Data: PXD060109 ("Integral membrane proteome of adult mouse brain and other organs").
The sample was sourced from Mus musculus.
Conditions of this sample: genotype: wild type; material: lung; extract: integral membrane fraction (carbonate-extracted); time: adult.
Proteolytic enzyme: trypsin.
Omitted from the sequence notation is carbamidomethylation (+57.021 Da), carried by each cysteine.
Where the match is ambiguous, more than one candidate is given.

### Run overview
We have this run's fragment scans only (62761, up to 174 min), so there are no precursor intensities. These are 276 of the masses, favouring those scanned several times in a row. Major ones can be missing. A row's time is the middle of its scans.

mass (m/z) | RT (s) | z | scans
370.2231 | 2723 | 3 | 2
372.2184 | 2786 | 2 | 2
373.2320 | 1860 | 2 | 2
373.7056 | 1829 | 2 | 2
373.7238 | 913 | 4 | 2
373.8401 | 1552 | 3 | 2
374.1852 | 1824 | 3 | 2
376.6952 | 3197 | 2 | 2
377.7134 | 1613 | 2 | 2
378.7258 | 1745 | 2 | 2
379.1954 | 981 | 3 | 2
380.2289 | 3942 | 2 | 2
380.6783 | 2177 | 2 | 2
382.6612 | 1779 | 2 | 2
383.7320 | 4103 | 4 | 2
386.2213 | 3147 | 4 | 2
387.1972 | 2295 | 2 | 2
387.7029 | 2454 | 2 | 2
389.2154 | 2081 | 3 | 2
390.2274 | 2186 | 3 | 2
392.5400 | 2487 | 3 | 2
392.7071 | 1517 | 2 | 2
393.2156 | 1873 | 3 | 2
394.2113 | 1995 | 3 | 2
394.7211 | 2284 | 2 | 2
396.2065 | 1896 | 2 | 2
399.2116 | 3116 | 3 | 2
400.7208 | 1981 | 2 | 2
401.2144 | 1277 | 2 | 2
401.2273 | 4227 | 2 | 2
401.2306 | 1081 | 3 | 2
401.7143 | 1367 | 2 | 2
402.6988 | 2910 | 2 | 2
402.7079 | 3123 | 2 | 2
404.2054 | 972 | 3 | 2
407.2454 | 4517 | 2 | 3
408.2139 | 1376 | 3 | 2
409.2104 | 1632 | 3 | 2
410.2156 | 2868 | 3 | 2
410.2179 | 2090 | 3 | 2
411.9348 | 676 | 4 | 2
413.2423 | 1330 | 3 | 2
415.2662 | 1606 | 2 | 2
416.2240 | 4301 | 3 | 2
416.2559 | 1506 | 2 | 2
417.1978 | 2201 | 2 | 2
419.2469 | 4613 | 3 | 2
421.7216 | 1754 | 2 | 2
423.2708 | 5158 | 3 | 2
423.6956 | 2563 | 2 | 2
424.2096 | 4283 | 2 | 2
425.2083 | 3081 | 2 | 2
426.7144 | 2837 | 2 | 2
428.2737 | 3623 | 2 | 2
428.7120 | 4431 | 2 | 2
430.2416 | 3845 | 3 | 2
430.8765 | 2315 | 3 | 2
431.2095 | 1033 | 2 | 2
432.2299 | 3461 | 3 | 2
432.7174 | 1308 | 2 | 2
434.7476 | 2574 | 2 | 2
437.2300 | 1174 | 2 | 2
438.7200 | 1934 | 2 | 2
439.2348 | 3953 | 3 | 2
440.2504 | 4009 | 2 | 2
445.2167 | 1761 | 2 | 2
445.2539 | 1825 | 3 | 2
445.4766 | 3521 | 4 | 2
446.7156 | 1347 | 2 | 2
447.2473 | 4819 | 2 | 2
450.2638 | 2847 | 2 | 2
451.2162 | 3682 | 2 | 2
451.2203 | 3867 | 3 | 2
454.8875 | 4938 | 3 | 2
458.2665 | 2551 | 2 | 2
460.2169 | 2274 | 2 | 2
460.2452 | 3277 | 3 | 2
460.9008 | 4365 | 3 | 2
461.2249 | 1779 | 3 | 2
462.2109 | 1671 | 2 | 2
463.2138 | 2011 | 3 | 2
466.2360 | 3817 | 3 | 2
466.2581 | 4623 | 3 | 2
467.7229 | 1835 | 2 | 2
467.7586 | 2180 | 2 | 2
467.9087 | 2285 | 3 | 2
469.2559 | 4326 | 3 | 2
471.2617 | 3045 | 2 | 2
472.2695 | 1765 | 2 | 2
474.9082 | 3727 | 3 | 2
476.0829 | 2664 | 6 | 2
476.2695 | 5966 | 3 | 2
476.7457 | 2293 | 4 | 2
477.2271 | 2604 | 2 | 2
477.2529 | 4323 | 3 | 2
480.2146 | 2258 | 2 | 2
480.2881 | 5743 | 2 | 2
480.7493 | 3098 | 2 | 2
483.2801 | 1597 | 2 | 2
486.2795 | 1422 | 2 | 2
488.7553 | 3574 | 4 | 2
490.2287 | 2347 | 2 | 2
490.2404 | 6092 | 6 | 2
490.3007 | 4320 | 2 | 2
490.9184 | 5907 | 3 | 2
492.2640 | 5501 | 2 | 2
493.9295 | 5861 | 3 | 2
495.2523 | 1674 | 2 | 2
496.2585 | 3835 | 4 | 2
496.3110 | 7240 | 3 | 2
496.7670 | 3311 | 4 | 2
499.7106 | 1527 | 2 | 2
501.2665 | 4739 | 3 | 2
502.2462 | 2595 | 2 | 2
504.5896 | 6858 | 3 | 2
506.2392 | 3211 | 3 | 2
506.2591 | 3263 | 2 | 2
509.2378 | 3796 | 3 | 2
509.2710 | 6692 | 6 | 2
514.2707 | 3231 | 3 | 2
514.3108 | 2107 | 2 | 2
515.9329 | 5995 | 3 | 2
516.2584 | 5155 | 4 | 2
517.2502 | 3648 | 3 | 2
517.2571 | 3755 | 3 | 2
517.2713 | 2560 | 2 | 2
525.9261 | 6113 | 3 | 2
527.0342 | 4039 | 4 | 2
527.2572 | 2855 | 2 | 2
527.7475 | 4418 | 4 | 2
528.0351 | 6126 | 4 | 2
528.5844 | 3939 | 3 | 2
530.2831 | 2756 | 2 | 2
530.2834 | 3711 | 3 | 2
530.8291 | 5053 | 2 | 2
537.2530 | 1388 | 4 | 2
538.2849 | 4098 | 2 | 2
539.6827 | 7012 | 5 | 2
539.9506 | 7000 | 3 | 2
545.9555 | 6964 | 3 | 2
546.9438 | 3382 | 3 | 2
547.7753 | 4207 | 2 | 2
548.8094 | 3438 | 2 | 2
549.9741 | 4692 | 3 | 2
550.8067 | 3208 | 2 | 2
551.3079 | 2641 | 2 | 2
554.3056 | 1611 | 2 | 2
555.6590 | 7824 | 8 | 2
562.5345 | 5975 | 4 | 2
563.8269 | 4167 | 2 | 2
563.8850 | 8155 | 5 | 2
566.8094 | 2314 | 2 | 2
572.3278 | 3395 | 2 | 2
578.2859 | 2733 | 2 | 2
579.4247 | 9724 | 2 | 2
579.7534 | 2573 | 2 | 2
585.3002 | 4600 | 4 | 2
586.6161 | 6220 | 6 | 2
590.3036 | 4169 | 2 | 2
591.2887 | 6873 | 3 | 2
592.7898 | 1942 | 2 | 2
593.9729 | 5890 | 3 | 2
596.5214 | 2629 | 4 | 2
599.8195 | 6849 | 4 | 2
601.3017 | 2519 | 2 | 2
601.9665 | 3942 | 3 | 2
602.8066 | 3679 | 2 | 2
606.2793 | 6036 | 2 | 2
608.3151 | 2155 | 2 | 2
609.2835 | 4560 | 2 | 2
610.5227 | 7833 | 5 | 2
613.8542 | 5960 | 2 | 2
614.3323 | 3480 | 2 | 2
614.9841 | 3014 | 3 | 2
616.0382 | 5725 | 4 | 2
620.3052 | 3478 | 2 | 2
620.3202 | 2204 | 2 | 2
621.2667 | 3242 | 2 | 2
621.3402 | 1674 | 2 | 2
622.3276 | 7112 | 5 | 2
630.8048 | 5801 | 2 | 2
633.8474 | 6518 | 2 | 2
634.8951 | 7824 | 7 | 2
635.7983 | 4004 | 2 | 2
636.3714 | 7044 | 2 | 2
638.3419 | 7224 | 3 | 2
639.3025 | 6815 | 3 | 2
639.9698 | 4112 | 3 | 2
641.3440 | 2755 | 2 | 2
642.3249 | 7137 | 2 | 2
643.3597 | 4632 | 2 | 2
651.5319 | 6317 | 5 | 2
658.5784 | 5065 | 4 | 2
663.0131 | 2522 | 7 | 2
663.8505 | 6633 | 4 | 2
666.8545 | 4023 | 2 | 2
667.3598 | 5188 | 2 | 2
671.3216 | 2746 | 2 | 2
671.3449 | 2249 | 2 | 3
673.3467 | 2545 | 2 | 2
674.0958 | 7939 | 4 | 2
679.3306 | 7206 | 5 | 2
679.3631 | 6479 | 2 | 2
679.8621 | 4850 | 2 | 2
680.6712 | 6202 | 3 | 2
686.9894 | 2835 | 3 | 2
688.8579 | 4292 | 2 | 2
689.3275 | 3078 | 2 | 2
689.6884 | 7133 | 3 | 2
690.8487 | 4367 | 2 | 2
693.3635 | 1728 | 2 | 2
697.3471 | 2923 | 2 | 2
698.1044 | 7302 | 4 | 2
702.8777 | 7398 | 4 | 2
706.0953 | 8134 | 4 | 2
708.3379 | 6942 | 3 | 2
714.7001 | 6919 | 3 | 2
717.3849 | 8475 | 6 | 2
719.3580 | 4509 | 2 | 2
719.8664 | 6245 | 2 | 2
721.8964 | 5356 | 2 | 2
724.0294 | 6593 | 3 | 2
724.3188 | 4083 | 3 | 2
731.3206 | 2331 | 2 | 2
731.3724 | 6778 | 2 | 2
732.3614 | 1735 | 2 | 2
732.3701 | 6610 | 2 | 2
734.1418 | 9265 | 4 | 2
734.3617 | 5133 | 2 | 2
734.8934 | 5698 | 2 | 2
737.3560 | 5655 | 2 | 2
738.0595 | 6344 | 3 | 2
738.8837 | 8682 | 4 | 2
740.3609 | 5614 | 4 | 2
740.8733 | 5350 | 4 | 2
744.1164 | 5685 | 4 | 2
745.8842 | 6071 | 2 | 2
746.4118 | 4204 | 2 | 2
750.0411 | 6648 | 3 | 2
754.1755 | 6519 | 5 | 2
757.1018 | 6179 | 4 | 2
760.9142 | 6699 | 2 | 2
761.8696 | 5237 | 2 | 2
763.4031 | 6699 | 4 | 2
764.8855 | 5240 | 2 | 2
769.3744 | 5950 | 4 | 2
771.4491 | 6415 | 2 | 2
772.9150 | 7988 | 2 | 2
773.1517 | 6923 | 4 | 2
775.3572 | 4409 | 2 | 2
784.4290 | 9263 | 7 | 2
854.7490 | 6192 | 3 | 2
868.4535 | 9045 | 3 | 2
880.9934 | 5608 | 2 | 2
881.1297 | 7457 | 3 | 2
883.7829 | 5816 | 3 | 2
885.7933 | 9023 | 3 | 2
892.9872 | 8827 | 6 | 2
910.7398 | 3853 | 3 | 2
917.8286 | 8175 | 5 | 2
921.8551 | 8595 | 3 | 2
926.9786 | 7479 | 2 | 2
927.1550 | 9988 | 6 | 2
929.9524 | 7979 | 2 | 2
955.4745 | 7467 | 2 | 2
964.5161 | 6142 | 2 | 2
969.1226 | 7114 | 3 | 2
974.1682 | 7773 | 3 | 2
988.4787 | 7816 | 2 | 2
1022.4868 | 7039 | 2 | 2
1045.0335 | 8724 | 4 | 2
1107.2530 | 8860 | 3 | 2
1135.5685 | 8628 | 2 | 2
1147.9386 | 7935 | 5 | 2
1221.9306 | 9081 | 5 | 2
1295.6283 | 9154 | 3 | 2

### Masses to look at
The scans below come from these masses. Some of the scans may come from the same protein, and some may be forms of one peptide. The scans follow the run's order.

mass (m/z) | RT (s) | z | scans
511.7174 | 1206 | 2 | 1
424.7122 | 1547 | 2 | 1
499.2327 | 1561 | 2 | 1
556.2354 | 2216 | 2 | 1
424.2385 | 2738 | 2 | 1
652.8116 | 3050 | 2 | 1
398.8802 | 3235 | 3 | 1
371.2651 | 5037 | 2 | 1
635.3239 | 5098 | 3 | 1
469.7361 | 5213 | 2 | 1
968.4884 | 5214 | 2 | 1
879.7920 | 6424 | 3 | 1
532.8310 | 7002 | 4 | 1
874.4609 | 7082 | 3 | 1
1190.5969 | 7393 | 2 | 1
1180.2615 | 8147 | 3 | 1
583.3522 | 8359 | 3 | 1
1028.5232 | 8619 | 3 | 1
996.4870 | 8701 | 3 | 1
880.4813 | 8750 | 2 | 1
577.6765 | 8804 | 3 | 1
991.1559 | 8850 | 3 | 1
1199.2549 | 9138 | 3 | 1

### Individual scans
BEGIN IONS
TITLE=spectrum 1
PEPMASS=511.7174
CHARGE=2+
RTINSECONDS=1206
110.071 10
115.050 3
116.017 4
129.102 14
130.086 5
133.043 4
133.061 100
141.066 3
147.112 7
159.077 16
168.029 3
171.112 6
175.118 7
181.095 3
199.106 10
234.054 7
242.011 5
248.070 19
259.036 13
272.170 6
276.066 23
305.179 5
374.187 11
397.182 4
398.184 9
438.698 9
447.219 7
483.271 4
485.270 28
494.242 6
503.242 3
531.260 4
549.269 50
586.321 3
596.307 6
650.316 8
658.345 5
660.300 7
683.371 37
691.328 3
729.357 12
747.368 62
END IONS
What each peak is: y7 (747.368); y5 (549.269); y7-CH4SO (683.371); y5-CH4SO (485.270); b2 (276.066); a2 (248.070); y1-H2O (129.102); y7-H2O (729.357); y7 2+ (374.187); y6 (650.316); y1 (147.112); y1-NH3 (130.086); y3 (305.179); imm. C(cam) (133.043); y5-H2O (531.260); y6-CH4SO (586.321)
Best candidate: DCPTPM[Oxidation]GTK
Estimated confidence: 99%
From: Prostaglandin G/H synthase 1 (Ptgs1, P22437)

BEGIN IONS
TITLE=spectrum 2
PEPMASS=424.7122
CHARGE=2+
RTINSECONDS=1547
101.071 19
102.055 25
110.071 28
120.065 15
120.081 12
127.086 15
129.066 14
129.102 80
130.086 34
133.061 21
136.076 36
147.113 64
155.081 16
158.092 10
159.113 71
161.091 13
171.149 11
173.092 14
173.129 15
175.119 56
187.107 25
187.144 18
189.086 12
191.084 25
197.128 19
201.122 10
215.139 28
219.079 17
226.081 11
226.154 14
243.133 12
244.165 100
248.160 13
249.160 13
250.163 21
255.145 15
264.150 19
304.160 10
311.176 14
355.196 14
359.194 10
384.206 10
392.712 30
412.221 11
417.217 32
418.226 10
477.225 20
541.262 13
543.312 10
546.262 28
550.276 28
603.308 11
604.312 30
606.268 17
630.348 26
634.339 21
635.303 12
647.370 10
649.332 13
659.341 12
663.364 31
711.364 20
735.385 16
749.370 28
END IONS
What each peak is: y2 (244.165); y1-H2O (129.102); y1 (147.113); y1-NH3 (130.086); prec-CH4SO 2+ (392.712); y6 (630.348); a2 (191.084); imm. E (102.055); b2 (219.079); b2-CH4SO (155.081); y3-H2O (355.196); y2-H2O (226.154); b6-CH4SO (541.262); b5-CH4SO (412.221); y5 (543.312)
Best candidate: M[Oxidation]ASGLEPK
Estimated confidence: 98%
From: Thromboxane-A synthase (Tbxas1, P36423)

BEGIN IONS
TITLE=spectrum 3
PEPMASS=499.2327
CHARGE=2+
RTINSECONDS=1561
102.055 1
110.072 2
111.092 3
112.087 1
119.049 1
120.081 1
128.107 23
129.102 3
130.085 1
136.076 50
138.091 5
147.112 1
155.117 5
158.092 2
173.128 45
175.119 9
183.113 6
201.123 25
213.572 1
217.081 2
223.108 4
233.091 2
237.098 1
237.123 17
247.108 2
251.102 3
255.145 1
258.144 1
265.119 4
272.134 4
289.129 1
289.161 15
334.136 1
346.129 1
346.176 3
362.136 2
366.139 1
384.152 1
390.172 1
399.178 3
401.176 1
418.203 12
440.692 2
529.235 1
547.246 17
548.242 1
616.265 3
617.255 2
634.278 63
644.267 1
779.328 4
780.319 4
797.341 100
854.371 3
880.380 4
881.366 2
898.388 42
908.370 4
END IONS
What each peak is: y6 (797.341); y5 (634.278); imm. Y (136.076); a2 (173.128); y7 (898.388); b2 (201.123); y4 (547.246); y2 (289.161); y3 (418.203); y1 (175.119); b2-H2O (183.113); internal YS-CO (223.108); y7-H2O (880.380); y6-NH3 (780.319); y4-H2O 2+ (265.119); y2-NH3 (272.134); y6-H2O (779.328); y5-H2O (616.265); internal YS (251.102); b3-H2O (346.176); y6 2+ (399.178); y5-NH3 (617.255); y1-NH3 (158.092); y7-H2O 2+ (440.692); y7-NH3 (881.366); internal YS-H2O (233.091); internal SE (217.081); imm. E (102.055); y3-NH3 (401.176); y4-H2O (529.235); y6-H2O 2+ (390.172); imm. R-NH3 (112.087)
Best candidate: VTYSEENR
Estimated confidence: 99%
From: Urea transporter 1 (Slc14a1, Q8VHL0)

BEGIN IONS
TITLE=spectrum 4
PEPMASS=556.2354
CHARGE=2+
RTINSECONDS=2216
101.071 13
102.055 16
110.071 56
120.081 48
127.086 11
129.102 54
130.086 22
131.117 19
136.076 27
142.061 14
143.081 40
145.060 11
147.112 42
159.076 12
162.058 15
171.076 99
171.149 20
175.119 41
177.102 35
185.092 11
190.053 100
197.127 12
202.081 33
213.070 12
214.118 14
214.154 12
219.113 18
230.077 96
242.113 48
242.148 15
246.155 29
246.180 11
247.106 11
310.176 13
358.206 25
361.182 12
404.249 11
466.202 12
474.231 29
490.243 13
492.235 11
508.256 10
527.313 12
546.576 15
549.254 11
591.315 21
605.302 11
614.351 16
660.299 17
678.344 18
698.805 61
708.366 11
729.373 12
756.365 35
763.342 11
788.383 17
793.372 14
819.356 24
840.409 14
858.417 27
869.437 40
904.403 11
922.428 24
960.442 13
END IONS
What each peak is: b1 (190.053); y1-H2O (129.102); y1 (147.112); y8-CH4SO (858.417); y1-NH3 (130.086); y5 (591.315); y6 (678.344); imm. E (102.055); y6-CH4SO (614.351); a1 (162.058); y7 (793.372); y5-CH4SO (527.313); y7-CH4SO (729.373); y8-H2O (904.403); y2 (246.180)
Best candidate: [Acetyl]-M[Oxidation]EDSPTM[Oxidation]VK
Estimated confidence: 99%
From: Urea transporter 1 (Slc14a1, Q8VHL0)

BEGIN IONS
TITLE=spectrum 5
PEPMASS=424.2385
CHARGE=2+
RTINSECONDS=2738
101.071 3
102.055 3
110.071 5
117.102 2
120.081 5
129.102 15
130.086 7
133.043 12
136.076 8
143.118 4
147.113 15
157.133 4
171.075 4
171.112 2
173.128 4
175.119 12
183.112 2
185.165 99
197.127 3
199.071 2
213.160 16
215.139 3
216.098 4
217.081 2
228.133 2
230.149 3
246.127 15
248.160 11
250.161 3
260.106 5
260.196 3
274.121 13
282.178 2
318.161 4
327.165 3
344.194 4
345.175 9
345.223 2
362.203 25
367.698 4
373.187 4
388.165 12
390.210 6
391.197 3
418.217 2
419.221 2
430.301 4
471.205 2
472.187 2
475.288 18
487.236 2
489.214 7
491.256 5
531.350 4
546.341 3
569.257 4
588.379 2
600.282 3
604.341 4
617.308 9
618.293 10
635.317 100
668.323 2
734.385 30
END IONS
What each peak is: y5 (635.317); a2 (185.165); y6 (734.385); y3 (362.203); y4 (475.288); b2 (213.160); y1-H2O (129.102); y1 (147.113); internal CL-CO (246.127); internal CL (274.121); internal CLN (388.165); imm. C(cam) (133.043); y2 (248.160); y5-NH3 (618.293); y5-H2O (617.308); y3-NH3 (345.175); y1-NH3 (130.086); internal CLNT (489.214); internal VC (260.106); y3-H2O (344.194); internal NT (216.098); b3 (373.187); y6 2+ (367.698); y5 2+ (318.161); y2-H2O (230.149); internal LN (228.133); internal VCLN (487.236)
Best candidate: LVCLNTK
Estimated confidence: 99%
From: Prostaglandin G/H synthase 1 (Ptgs1, P22437)

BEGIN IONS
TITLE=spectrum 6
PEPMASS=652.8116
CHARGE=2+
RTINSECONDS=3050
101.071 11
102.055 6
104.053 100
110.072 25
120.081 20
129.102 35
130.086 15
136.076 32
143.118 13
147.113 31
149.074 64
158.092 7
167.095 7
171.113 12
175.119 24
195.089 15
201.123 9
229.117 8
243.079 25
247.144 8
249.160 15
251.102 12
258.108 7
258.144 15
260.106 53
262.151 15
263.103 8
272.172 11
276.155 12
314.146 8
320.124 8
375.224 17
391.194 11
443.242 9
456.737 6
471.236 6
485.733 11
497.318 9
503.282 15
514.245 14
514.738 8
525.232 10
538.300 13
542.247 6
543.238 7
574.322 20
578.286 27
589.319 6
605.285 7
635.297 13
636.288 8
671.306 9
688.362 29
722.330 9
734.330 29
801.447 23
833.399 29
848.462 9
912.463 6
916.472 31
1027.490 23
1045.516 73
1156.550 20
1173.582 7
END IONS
What each peak is: imm. M (104.053); y9 (1045.516); b2 (260.106); y1-H2O (129.102); y1 (147.113); y8 (916.472); y6 (688.362); y10-H2O 2+ (578.286); b2-NH3 (243.079); y7 (801.447); y10-NH3 (1156.550); y5 (574.322); y3 (375.224); y2-H2O (258.144); y4 (503.282); y1-NH3 (130.086); y2 (276.155); imm. Q (101.071); internal DL-CO (201.123); internal DL (229.117); internal NAQ (314.146); internal QE (258.108); y10 (1173.582); imm. E (102.055)
Best candidate: MQEDLNAQVEK
Estimated confidence: 99%
From: Selenoprotein S (Selenos, Q9BCZ4)

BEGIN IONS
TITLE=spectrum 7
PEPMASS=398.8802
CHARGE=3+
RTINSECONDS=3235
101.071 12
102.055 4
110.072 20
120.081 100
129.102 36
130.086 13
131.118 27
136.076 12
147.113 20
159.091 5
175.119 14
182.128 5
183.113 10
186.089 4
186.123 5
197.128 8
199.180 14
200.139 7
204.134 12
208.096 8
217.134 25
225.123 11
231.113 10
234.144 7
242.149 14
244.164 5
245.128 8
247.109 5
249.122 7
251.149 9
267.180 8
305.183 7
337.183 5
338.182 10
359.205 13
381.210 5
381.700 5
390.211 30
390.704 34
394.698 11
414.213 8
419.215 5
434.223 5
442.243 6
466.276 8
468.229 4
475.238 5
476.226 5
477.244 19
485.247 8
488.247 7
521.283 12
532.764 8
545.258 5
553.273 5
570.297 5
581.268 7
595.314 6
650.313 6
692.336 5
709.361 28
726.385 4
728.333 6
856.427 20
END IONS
What each peak is: imm. F (120.081); y1-H2O (129.102); y5 (709.361); y1 (147.113); y6 (856.427); y7 2+ (477.244); b2 (242.149); y1-NH3 (130.086); imm. Y (136.076); imm. Q (101.071); b2-NH3 (225.123); y3 (466.276); y8-NH3 2+ (532.764); y4 (595.314); y5-NH3 (692.336); imm. E (102.055)
Best candidate: LQPFNEYRK
Estimated confidence: 99%
From: Prostaglandin G/H synthase 1 (Ptgs1, P22437)

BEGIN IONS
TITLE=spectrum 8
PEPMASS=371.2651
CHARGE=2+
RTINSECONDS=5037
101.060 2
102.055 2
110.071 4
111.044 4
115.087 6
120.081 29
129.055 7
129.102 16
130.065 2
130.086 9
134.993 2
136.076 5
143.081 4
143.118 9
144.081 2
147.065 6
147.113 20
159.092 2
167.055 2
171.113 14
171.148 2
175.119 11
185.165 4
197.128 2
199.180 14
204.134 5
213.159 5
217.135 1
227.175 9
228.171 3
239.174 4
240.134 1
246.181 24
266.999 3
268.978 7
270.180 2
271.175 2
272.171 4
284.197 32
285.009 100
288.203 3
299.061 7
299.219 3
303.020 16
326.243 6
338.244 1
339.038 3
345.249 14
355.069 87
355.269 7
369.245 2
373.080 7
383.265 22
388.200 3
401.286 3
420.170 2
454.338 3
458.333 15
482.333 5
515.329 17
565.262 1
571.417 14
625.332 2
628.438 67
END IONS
What each peak is: y6 (628.438); b3 (284.197); y2 (246.181); internal GLLV (383.265); y1 (147.113); y1-H2O (129.102); y4 (458.333); y3 (345.249); b2 (171.113); y5 (571.417); a2 (143.118); y1-NH3 (130.086); internal LLV (326.243); y2-H2O (228.171)
Best candidate: LGLLVVK
Estimated confidence: 99%
From: Thromboxane-A synthase (Tbxas1, P36423)

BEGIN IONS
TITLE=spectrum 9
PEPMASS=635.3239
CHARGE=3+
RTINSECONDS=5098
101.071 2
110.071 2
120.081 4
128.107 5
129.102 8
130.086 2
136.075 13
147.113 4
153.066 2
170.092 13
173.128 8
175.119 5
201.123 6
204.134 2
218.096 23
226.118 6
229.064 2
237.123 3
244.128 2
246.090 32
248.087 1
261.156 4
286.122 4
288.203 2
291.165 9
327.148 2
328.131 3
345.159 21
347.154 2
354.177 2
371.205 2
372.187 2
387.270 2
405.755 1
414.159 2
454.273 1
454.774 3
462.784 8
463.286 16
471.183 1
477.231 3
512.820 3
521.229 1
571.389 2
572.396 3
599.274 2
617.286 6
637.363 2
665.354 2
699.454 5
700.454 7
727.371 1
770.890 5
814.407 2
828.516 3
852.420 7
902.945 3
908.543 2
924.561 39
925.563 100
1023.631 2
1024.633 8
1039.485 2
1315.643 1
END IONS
What each peak is: imm. Y (136.075); a2 (173.128); y1-H2O (129.102); y13 2+ (852.420); b2 (201.123); y12 2+ (770.890); y2 (261.156); y1 (147.113); imm. F (120.081); y14 2+ (902.945); y3-NH3 (372.187); y1-NH3 (130.086); y2-NH3 (244.128); imm. Q (101.071); y3-H2O (371.205); y5 (665.354); y11 2+ (727.371)
Best candidate: VTYSEENRIFYLQNK
Estimated confidence: 90%
From: Urea transporter 1 (Slc14a1, Q8VHL0)
Further peaks fit a co-eluting peptide: NMVPQQALVIR [z=2] - y1 (175.119); b2 (246.090); y2 (288.203); b3 (345.159); y3 (387.270); y5 (571.389); y6 (699.454); y8 (924.561); y9 (1023.631)

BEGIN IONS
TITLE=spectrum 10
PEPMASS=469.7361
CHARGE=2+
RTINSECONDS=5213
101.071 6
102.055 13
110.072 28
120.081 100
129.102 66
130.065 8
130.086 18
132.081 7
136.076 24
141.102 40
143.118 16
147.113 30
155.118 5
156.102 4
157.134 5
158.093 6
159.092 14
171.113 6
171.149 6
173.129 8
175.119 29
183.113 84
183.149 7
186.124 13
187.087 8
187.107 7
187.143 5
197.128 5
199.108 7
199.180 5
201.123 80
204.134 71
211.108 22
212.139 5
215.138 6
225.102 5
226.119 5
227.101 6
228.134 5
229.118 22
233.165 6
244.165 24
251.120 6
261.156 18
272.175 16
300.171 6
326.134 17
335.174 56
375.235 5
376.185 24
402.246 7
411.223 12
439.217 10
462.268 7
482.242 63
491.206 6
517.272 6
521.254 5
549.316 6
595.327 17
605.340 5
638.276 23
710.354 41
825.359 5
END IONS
What each peak is: imm. F (120.081); a2 (201.123); y2 (204.134); y1-H2O (129.102); y4 (482.242); y3 (335.174); y6 (710.354); y1 (147.113); internal DLF (376.185); b2 (229.118); b2-H2O (211.108); y1-NH3 (130.086); y5 (595.327); b3-H2O (326.134); a1 (102.055); y2-H2O (186.124); b4-H2O (439.217); y2-NH3 (187.107)
Best candidate: EVDLFMGK
Estimated confidence: 99%
From: Thromboxane-A synthase (Tbxas1, P36423)

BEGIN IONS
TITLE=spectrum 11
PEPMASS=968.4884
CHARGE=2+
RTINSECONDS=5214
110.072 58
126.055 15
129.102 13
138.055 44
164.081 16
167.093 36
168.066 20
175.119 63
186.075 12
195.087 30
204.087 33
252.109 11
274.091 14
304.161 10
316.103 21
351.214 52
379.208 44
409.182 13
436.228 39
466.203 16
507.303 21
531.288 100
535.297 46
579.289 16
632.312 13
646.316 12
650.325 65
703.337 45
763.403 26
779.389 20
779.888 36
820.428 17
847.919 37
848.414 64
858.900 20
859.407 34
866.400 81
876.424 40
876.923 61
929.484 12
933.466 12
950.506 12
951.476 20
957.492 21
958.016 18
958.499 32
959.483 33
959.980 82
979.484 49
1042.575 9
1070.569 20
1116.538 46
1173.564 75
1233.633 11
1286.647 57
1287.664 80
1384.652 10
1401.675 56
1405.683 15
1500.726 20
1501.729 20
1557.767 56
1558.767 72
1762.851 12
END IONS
What each peak is: y4 (531.288); prec-NH3 2+ (959.980); y7 (866.400); y10 (1173.564); y14 isotope (1558.767); b7 (650.325); y15 2+ isotope (848.414); y1 (175.119); y16 2+ isotope (876.923); imm. H (110.072); y11 (1286.647); y14 (1557.767); y12 (1401.675); a4 (351.214); y8 (979.484); y9 (1116.538); b6 (535.297); y6 (703.337); b4 (379.208); y16 2+ (876.424); b5 (436.228); y15 2+ (847.919); y14 2+ isotope (779.888); internal GH-CO (167.093); prec-H2O 2+ (959.483); internal GH (195.087); b8 (763.403); a6 (507.303); b10 (957.492); y14 2+ (779.389); b11 (1070.569); b15-H2O (1501.729); b9 (820.428); b14 (1405.683); internal HGVD (409.182); b7-H2O (632.312); y5 (646.316); b12 (1233.633); internal GHG (252.109); y2 (304.161); y12-NH3 (1384.652); a11 (1042.575)
Best candidate: ALGHGVDLGHIYGDNLER
Estimated confidence: 99%
From: Prostaglandin G/H synthase 1 (Ptgs1, P22437)

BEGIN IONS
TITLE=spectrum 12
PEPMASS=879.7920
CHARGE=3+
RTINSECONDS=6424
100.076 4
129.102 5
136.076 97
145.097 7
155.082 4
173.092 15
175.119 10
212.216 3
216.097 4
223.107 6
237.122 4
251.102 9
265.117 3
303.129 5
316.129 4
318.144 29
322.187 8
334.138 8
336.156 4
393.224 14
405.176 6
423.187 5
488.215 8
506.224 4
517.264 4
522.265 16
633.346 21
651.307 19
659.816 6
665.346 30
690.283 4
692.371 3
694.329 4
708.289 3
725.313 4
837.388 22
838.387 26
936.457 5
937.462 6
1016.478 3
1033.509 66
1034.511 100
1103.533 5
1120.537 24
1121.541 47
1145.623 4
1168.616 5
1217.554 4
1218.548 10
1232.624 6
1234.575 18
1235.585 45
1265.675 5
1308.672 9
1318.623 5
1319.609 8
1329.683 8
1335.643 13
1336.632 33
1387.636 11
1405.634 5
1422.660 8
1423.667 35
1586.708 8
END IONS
What each peak is: imm. Y (136.076); y12 2+ (665.346); y12-CH4SO 2+ (633.346); y1 (175.119); b11 (1308.672); y12 (1329.683); y11 (1232.624); b10 (1145.623); y6 (692.371)
Best candidate: LKYQVLDGEVYPPSVEQASVLM[Oxidation]R
Estimated confidence: 60%
From: Prostaglandin G/H synthase 1 (Ptgs1, P22437), if the peptide is right
Further peaks fit a co-eluting peptide: ATYSTNSPVWEEAFR [z=2] - b2 (173.092); y2 (322.187); b3 (336.156); y3 (393.224); b4 (423.187); y4 (522.265); y5 (651.307); b7 (725.313); y6 (837.388); y7 (936.457); y8 (1033.509); y9 (1120.537); y12 (1422.660)

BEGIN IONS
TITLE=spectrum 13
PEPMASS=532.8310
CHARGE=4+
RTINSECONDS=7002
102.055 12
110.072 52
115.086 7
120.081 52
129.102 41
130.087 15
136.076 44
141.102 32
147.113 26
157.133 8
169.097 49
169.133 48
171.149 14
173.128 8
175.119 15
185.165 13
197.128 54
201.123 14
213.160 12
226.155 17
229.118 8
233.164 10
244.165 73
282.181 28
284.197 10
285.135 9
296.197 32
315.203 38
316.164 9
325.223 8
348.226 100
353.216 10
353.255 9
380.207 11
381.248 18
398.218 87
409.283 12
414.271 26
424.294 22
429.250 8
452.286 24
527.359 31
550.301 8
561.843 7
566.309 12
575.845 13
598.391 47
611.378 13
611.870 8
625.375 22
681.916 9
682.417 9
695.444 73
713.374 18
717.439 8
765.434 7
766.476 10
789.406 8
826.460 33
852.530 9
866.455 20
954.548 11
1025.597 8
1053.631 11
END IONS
What each peak is: y7 2+ (348.226); b3 (398.218); y2 (244.165); y7 (695.444); internal PV (197.128); imm. F (120.081); imm. H (110.072); internal PA (169.097); internal PV-CO (169.133); y6 (598.391); y1-H2O (129.102); y3 (315.203); b7 (826.460); internal PVV (296.197); internal PA-CO (141.102); y5 (527.359); internal LAP (282.181); y4 (414.271); y1 (147.113); internal PALVA (452.286); internal KPVV (424.294); b11 2+ (625.375); internal VLAP (381.248); b6 (713.374); y2-H2O (226.155); y1-NH3 (130.087); b10 2+ (575.845); internal VL-CO (185.165); internal VL (213.160); b5 (566.309); internal PVVL (409.283); b3-H2O (380.207); b8 (954.548); y8 (766.476); a2 (233.164); internal VLA (284.197); internal LAPA (353.216); b12 2+ isotope (682.417); internal FH (285.135); b12 2+ (681.916); internal PAF (316.164); internal KPV (325.223); internal PAFI (429.250); b13 2+ (717.439)
Best candidate: IFHPAFIKPVVLAPALVAPK
Estimated confidence: 99%
From: Cytochrome P450 4F3 (Cyp4f3, Q99N16)

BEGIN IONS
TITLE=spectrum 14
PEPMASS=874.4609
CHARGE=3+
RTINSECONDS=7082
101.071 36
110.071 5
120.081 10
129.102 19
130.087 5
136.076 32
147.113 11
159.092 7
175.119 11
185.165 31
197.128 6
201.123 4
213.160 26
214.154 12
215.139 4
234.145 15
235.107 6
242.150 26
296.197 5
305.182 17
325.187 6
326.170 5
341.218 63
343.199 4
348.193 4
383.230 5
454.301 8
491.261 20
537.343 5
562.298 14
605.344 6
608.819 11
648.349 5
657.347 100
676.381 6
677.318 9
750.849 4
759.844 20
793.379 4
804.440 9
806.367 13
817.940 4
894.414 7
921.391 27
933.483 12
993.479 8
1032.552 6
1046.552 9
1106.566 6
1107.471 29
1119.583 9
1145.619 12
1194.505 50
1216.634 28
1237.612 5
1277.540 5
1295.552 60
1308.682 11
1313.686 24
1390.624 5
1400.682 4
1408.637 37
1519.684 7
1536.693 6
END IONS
What each peak is: y12 2+ (657.347); imm. Q (101.071); imm. Y (136.076); y11 (1216.634); y12 (1313.686); y8 (933.483); b10 (1145.619); y11 2+ (608.819); y1 (175.119); b11 (1308.682); b9 (1046.552); y7 (804.440); y10 (1119.583); y5 (605.344); y6 (676.381); y9 (1032.552); y12-H2O 2+ (648.349)
Best candidate: LKYQVLDGEVYPPSVEQASVLMR
Estimated confidence: 99%
From: Prostaglandin G/H synthase 1 (Ptgs1, P22437)
Further peaks fit a co-eluting peptide: VLQLTSWDEDAWASK [z=2] - y1 (147.113); b2 (213.160); y2 (234.145); y3 (305.182); b3 (341.218); b4 (454.301); y4 (491.261); y5 (562.298); y7 (806.367); y8 (921.391); y9 (1107.471); y10 (1194.505); y11 (1295.552); y12 (1408.637); y13 (1536.693)

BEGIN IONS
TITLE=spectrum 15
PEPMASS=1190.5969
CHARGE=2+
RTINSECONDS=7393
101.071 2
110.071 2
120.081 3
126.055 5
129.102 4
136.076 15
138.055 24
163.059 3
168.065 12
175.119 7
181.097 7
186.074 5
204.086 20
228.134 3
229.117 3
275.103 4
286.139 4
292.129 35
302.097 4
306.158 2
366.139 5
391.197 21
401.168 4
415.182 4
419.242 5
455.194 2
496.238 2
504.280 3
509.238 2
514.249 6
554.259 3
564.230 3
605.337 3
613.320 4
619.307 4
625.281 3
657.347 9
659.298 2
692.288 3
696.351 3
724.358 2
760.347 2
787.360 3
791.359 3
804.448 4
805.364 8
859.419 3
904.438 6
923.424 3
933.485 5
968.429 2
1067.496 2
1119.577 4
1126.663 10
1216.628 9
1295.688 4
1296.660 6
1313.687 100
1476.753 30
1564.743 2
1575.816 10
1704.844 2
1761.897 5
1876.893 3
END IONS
Against scan 14, the neutral mass is about 241.18 Da lighter. The peaks in common include that scan's y1, y5, y7, y8, y10, y11, y12 and y12 2+. Moved by the same mass: scan 14's b9 to 805.364 (b7 here), b10 to 904.438 (b8 here), b11 to 1067.496 (b9 here).
What each peak is: y12 (1313.687); b2 (292.129); y13 (1476.753); b3 (391.197); imm. Y (136.076); y14 (1575.816); y12 2+ (657.347); y11 (1216.628); b7 (805.364); y1 (175.119); y12-NH3 (1296.660); b8 (904.438); y16 (1761.897); y8 (933.485); y3 (419.242); y7 (804.448); internal DGEV (401.168); b2-NH3 (275.103); y12-H2O (1295.688); internal DGE (302.097); internal LDGE (415.182); y10 (1119.577); b5 (619.307); internal LDG (286.139); y17 (1876.893); internal LD (229.117); b4 (504.280); internal QV (228.134); b7-H2O (787.360); y5 (605.337); b6-NH3 (659.298); y2 (306.158); b9 (1067.496); imm. Q (101.071)
Best candidate: YQVLDGEVYPPSVEQASVLMR
Estimated confidence: 99%
From: Prostaglandin G/H synthase 1 (Ptgs1, P22437)

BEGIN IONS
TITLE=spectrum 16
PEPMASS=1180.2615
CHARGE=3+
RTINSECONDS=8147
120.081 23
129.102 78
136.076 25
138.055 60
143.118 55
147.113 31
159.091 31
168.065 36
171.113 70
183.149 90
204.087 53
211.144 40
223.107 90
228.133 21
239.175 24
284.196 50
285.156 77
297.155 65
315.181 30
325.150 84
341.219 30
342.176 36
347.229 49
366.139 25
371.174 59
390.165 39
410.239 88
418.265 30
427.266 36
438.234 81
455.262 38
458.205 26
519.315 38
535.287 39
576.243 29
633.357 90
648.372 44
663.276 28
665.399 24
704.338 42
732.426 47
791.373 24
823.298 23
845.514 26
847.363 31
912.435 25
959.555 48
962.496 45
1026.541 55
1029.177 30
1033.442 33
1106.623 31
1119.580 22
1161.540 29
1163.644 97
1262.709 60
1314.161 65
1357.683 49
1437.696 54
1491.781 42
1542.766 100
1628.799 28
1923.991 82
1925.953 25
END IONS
What each peak is: y28 2+ (1542.766); y11 (1163.644); y6 (633.357); internal PI-CO (183.149); y19 (1923.991); b5-NH3 (438.234); y1-H2O (129.102); internal LGN (285.156); b2 (171.113); y24 2+ (1314.161); y12 (1262.709); internal PIC (371.174); a2 (143.118); y20 2+ (1026.541); y26 2+ (1437.696); b3 (284.196); y3 (347.229); y25 2+ (1357.683); y9 (959.555); y7 (732.426); y19 2+ (962.496); b7-NH3 (648.372); y15 (1491.781); internal PEYWK (704.338); internal PI (211.144); internal PEY (390.165); b6-NH3 (535.287); b5 (455.262); y5 (519.315); a5 (427.266); imm. W (159.091); y1 (147.113); y10 (1106.623); b4 (341.219); y4 (418.265); internal WK (315.181); internal PEYW (576.243); internal PICS (458.205); y8 (845.514); imm. Y (136.076); b7 (665.399); imm. F (120.081); y21 2+ (1119.580); internal NL (228.133)
Best candidate: GLLGNPICSPEYWKPSTFGGDVGFNLVNTASLK
Estimated confidence: 99%
From: Prostaglandin G/H synthase 1 (Ptgs1, P22437)

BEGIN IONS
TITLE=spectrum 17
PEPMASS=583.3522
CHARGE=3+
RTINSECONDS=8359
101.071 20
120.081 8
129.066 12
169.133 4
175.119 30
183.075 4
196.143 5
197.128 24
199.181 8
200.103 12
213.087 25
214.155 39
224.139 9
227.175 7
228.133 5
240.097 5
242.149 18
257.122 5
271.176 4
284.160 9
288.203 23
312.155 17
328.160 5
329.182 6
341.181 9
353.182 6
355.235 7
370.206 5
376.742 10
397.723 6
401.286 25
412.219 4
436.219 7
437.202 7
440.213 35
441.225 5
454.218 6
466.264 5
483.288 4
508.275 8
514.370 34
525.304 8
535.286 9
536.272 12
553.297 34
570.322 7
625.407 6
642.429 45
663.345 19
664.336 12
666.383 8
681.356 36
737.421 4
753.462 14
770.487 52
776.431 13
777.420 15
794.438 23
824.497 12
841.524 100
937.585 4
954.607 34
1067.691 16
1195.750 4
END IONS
What each peak is: y7 (841.524); y6 (770.487); y5 (642.429); a2 (214.155); b6 (681.356); internal PDVQ (440.213); b5 (553.297); y8 (954.607); y4 (514.370); y1 (175.119); internal PD (213.087); y3 (401.286); b7 (794.438); y2 (288.203); a1 (101.071); b6-H2O (663.345); b2 (242.149); internal PDV (312.155); y9 (1067.691); b7-NH3 (777.420); y6-NH3 (753.462); b7-H2O (776.431); y7-NH3 (824.497); b5-NH3 (536.272); internal AQ (200.103); b5-H2O (535.286); b2-H2O (224.139); internal PDVQLL (666.383); a5 (525.304); internal LL-CO (199.181); b4-H2O (436.219); b4-NH3 (437.202); internal QLL (355.235); internal LL (227.175); y5-NH3 (625.407); internal AQQ (328.160); internal QQ (257.122); internal VQ (228.133); internal QQL (370.206); y2-NH3 (271.176); y10 (1195.750); y8-NH3 (937.585)
Best candidate: QLPDVQLLAQQLLLR
Estimated confidence: 99%
From: Prostaglandin G/H synthase 1 (Ptgs1, P22437)

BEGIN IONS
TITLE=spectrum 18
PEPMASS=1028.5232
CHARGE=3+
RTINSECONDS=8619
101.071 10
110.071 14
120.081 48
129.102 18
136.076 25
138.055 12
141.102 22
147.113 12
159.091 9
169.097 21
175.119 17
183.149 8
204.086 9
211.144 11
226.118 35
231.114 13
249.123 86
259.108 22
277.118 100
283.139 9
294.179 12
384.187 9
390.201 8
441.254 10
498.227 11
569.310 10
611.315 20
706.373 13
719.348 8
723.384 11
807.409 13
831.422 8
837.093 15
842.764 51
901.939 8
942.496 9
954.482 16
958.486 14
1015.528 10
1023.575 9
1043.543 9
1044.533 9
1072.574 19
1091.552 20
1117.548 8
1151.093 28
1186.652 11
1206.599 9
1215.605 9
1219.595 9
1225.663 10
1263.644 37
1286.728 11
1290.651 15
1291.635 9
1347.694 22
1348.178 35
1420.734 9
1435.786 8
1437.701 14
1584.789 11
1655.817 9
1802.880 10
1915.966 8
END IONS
What each peak is: b2 (277.118); a2 (249.123); imm. F (120.081); y21 2+ (1263.644); internal PQ (226.118); y19 2+ (1151.093); y23 2+ (1347.694); internal PA-CO (141.102); b2-H2O (259.108); internal PA (169.097); internal PQGTNI (611.315); y8 (1091.552); y1-H2O (129.102); y7 (954.482); y10 (1290.651); y15 2+ (958.486); imm. H (110.071); y11 (1437.701); y6 (807.409); y5 (706.373); y1 (147.113); y2 (294.179); internal IP (211.144); y12 (1584.789); internal PQGTN (498.227); y3 (441.254); y4 (569.310); imm. Q (101.071); y14 (1802.880); y13 (1655.817); y9 (1219.595); y20-NH3 2+ (1206.599); internal PQG (283.139); internal PQGT (384.187); internal IP-CO (183.149); y11 2+ (719.348); b3 (390.201); y14 2+ (901.939); y15 (1915.966)
Best candidate: EFIPAPQGTNILFAFFAQHFTHQFFK
Estimated confidence: 99%
From: Prostaglandin G/H synthase 1 (Ptgs1, P22437)

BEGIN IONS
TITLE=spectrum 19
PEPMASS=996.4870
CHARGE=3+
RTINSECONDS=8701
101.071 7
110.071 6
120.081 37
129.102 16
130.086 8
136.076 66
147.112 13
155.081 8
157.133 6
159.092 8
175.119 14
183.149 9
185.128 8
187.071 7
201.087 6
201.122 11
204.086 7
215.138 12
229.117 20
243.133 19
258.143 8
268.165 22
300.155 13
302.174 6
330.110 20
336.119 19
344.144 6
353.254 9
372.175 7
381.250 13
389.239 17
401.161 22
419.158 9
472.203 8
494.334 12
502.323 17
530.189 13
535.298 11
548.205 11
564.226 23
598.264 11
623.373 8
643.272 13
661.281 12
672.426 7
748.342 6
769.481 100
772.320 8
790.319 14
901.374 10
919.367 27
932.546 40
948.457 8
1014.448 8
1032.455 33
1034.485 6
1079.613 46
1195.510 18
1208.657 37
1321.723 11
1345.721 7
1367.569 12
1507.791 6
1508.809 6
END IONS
What each peak is: y7 (769.481); imm. Y (136.076); y9 (1079.613); y8 (932.546); y10 (1208.657); imm. F (120.081); b9 (1032.455); b8 (919.367); internal PGL (268.165); internal DI (229.117); b3-H2O (330.110); internal EL (243.133); internal YGD (336.119); b10 (1195.510); y3 (389.239); y4 (502.323); y1-H2O (129.102); b7 (790.319); internal PGLL (381.250); b5-H2O (530.189); b6-H2O (643.272); y1 (147.112); internal IDA (300.155); b6 (661.281); internal PGLLL (494.334); internal EL-CO (215.138); b12 (1367.569); b5 (548.205); internal DI-CO (201.122); y11 (1321.723); b8-H2O (901.374); b4 (419.158); b9-H2O (1014.448); internal PG (155.081); internal PGLLLE (623.373); internal AL (185.128); b7-H2O (772.320); y1-NH3 (130.086); y2-H2O (258.143); y6 (672.426); internal DA (187.071); internal ELE (372.175); internal DID (344.144); y13 (1507.791); internal AL-CO (157.133); internal AE (201.087)
Best candidate: EM[Oxidation]AAELEELYGDIDALEFYPGLLLEK
Estimated confidence: 99%
From: Prostaglandin G/H synthase 1 (Ptgs1, P22437)

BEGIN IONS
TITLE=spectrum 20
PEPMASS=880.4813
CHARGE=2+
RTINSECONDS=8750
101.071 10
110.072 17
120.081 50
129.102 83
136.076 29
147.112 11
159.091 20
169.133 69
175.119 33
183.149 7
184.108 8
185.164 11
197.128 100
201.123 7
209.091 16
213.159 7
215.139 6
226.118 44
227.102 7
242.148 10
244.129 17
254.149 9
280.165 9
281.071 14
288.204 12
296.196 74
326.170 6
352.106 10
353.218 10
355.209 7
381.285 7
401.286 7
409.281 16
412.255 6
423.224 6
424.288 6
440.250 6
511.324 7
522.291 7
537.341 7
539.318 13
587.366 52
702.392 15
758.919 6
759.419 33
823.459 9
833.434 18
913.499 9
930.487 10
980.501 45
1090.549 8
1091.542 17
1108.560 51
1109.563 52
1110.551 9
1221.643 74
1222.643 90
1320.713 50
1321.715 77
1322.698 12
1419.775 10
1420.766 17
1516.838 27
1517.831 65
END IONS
What each peak is: y9 isotope (1222.643); y10 isotope (1321.715); internal PVV (296.196); y9 (1221.643); y4 (587.366); y8 isotope (1109.563); y8 (1108.560); imm. F (120.081); y10 (1320.713); y7 (980.501); b2-H2O (226.118); y1 (175.119); y12 (1516.838); imm. W (159.091); y6 (833.434); y8-NH3 (1091.542); b2 (244.129); internal PVVL (409.281); y5 (702.392); b5 (539.318); y2 (288.204); imm. Q (101.071); y11 (1419.775); y8-H2O (1090.549); b5-NH3 (522.291); a5 (511.324); y3 (401.286); b2-NH3 (227.102); internal PVVLQ (537.341); b4-NH3 (423.224); b4 (440.250); y12 2+ (758.919); internal KPVV (424.288); a4 (412.255)
Best candidate: DKPVVLQFMDWILR
Estimated confidence: 98%
From: Urea transporter 1 (Slc14a1, Q8VHL0)

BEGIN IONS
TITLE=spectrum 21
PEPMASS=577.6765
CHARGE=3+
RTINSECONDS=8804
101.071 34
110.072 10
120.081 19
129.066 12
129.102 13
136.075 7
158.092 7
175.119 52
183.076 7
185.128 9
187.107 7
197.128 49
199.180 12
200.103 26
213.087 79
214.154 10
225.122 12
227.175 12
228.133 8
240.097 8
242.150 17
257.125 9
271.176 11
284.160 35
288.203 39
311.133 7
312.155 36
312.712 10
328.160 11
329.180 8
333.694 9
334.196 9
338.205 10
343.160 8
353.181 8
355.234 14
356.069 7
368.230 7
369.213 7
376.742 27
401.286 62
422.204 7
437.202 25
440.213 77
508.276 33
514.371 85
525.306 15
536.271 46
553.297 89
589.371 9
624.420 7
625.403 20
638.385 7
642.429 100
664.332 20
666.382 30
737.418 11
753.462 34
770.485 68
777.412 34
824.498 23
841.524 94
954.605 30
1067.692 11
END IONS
Relative to scan 17, the neutral mass is about 17.03 Da lighter. The peaks in common include scan 17's y2, y3, y4, y5, y6, y7, y8 and y9. Moved by the same mass: scan 17's b2 to 225.122, b5 to 536.271, b6 to 664.332, b7 to 777.412.
What each peak is: y5 (642.429); y7 (841.524); internal PDVQL (553.297); y4 (514.371); internal PD (213.087); internal PDVQ (440.213); y6 (770.485); y3 (401.286); y1 (175.119); a2 (197.128); b5 (536.271); y2 (288.203); internal PDV (312.155); imm. Q (101.071); y6-NH3 (753.462); b7 (777.412); a5 (508.276); y8 (954.605); internal PDVQLL (666.382); internal AQ (200.103); b4 (437.202); y7-NH3 (824.498); y5-NH3 (625.403); b6 (664.332); internal QL (242.150); internal QLL (355.234); internal LL-CO (199.180); internal LL (227.175); b2 (225.122); y9 (1067.692); y2-NH3 (271.176); internal AQQ (328.160); internal QL-CO (214.154); internal LA (185.128); internal QQ (257.125); internal DVQ (343.160); internal VQ (228.133); y1-NH3 (158.092)
Best candidate: [Gln->pyro-Glu]-QLPDVQLLAQQLLLR
Estimated confidence: 99%
From: Prostaglandin G/H synthase 1 (Ptgs1, P22437)

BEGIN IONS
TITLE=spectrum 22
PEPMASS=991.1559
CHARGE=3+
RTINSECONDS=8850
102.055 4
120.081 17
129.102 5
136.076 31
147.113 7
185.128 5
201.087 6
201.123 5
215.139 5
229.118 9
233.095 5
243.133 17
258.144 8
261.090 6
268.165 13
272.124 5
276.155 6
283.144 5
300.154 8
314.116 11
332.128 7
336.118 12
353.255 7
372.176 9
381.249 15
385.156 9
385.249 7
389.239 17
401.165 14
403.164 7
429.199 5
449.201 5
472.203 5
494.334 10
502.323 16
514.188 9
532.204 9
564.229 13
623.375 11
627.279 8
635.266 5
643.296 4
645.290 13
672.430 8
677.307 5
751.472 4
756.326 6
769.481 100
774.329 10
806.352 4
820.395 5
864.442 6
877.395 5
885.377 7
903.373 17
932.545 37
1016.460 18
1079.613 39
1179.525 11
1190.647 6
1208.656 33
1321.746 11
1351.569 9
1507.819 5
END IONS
Compared with scan 19, the neutral mass is about 15.99 Da lighter. The peaks in common include that scan's y4, y6, y7, y8, y9, y10, y11 and y13. Moved by the same mass: that scan's b4 to 403.164, b5 to 532.204, b6 to 645.290, b7 to 774.329, b8 to 903.373.
What each peak is: y7 (769.481); y9 (1079.613); y8 (932.545); y10 (1208.656); imm. Y (136.076); b9 (1016.460); b8 (903.373); internal EL (243.133); imm. F (120.081); y3 (389.239); y4 (502.323); internal PGLL (381.249); internal GDID (401.165); internal PGL (268.165); b6 (645.290); internal YGD (336.118); b10 (1179.525); internal PGLLLE (623.375); y11 (1321.746); b3-H2O (314.116); internal PGLLL (494.334); b7 (774.329); b5 (532.204); internal DI (229.118); b12 (1351.569); b4-H2O (385.156); internal ELE (372.176); y2-H2O (258.144); internal IDA (300.154); b6-H2O (627.279); y6 (672.430); y1 (147.113); b4 (403.164); b3 (332.128); y7 2+ (385.249); y10-H2O (1190.647); b7-H2O (756.326); b2 (261.090); internal AE (201.087); y2 (276.155); internal AL (185.128); y13 (1507.819); a2 (233.095); internal EL-CO (215.139); internal AAE (272.124); internal DALE (429.199); y1-H2O (129.102); internal LYGD (449.201); internal DI-CO (201.123); y7-H2O (751.472); a1 (102.055)
Best candidate: EMAAELEELYGDIDALEFYPGLLLEK
Estimated confidence: 99%
From: Prostaglandin G/H synthase 1 (Ptgs1, P22437)

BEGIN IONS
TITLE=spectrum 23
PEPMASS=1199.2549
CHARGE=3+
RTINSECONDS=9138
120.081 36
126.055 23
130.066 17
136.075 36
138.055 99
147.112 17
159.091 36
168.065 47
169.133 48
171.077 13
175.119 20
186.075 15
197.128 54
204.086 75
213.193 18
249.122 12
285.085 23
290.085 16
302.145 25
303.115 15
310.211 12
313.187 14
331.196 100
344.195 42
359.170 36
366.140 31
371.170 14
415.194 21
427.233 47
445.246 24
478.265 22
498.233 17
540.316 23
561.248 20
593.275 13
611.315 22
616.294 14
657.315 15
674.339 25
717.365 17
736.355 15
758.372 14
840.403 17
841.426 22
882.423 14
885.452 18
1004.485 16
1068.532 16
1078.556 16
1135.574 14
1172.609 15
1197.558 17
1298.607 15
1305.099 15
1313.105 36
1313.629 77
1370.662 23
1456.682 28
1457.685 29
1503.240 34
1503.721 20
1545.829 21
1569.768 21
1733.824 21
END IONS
What each peak is: y3 (331.196); b11-NH3 (1313.629); internal PVF (344.195); imm. F (120.081); internal PFN (359.170); imm. W (159.091); imm. Y (136.075); y13 isotope (1457.685); y13 (1456.682); b7-H2O (841.426); b5 (611.315); y4 (478.265); b3 (415.194); y14 (1569.768); internal PFNMA (561.248); y1 (147.112); y10 (1197.558); y11 (1298.607); y3-H2O (313.187); b6 (758.372); internal LPV (310.211)
Best candidate: WDLPVFTLPFNMALSMYLSATGHYNTFFPSK
Estimated confidence: 90%
From: Urea transporter 1 (Slc14a1, Q8VHL0)

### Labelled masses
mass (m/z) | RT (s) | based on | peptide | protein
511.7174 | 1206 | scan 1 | DCPTPM[Oxidation]GTK | Ptgs1
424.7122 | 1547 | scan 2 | M[Oxidation]ASGLEPK | Tbxas1
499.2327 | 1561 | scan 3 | VTYSEENR | Slc14a1
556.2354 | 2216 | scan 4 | [Acetyl]-M[Oxidation]EDSPTM[Oxidation]VK | Slc14a1
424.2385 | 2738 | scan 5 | LVCLNTK | Ptgs1
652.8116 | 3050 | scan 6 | MQEDLNAQVEK | Selenos
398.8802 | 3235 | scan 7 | LQPFNEYRK | Ptgs1
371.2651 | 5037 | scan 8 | LGLLVVK | Tbxas1
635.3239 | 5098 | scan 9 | VTYSEENRIFYLQNK | Slc14a1
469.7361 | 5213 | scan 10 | EVDLFMGK | Tbxas1
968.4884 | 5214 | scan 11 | ALGHGVDLGHIYGDNLER | Ptgs1
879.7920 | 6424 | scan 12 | LKYQVLDGEVYPPSVEQASVLM[Oxidation]R (uncertain) | Ptgs1, if the peptide is right
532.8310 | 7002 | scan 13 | IFHPAFIKPVVLAPALVAPK | Cyp4f3
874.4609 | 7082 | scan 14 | LKYQVLDGEVYPPSVEQASVLMR | Ptgs1
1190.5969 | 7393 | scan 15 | YQVLDGEVYPPSVEQASVLMR | Ptgs1
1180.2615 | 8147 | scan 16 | GLLGNPICSPEYWKPSTFGGDVGFNLVNTASLK | Ptgs1
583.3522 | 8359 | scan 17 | QLPDVQLLAQQLLLR | Ptgs1
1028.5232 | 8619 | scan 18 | EFIPAPQGTNILFAFFAQHFTHQFFK | Ptgs1
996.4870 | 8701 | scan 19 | EM[Oxidation]AAELEELYGDIDALEFYPGLLLEK | Ptgs1
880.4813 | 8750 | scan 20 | DKPVVLQFMDWILR | Slc14a1
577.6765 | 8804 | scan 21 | [Gln->pyro-Glu]-QLPDVQLLAQQLLLR | Ptgs1
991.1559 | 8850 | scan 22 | EMAAELEELYGDIDALEFYPGLLLEK | Ptgs1
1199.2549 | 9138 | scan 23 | WDLPVFTLPFNMALSMYLSATGHYNTFFPSK | Slc14a1

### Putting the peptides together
- Scans 1, 5, 7, 11, 14, 15, 16, 17, 18, 19, 21 and 22: 10 peptides of Prostaglandin G/H synthase 1 (Ptgs1, P22437). These scans cover residues 160-168, 172-186, 188-213, 225-242, 254-276, 462-470, 488-513, 535-567 and 569-575 of its 602 residues. Scan 12 may belong here too.
- Scans 2, 8 and 10: 3 peptides of Thromboxane-A synthase (Tbxas1, P36423). These scans cover residues 111-118, 370-377 and 484-490 of its 533 residues.
- Scans 3, 4, 9, 20 and 23: 5 peptides of Urea transporter 1 (Slc14a1, Q8VHL0). These scans cover residues 1-9, 46-59, 166-196 and 362-376 of its 384 residues.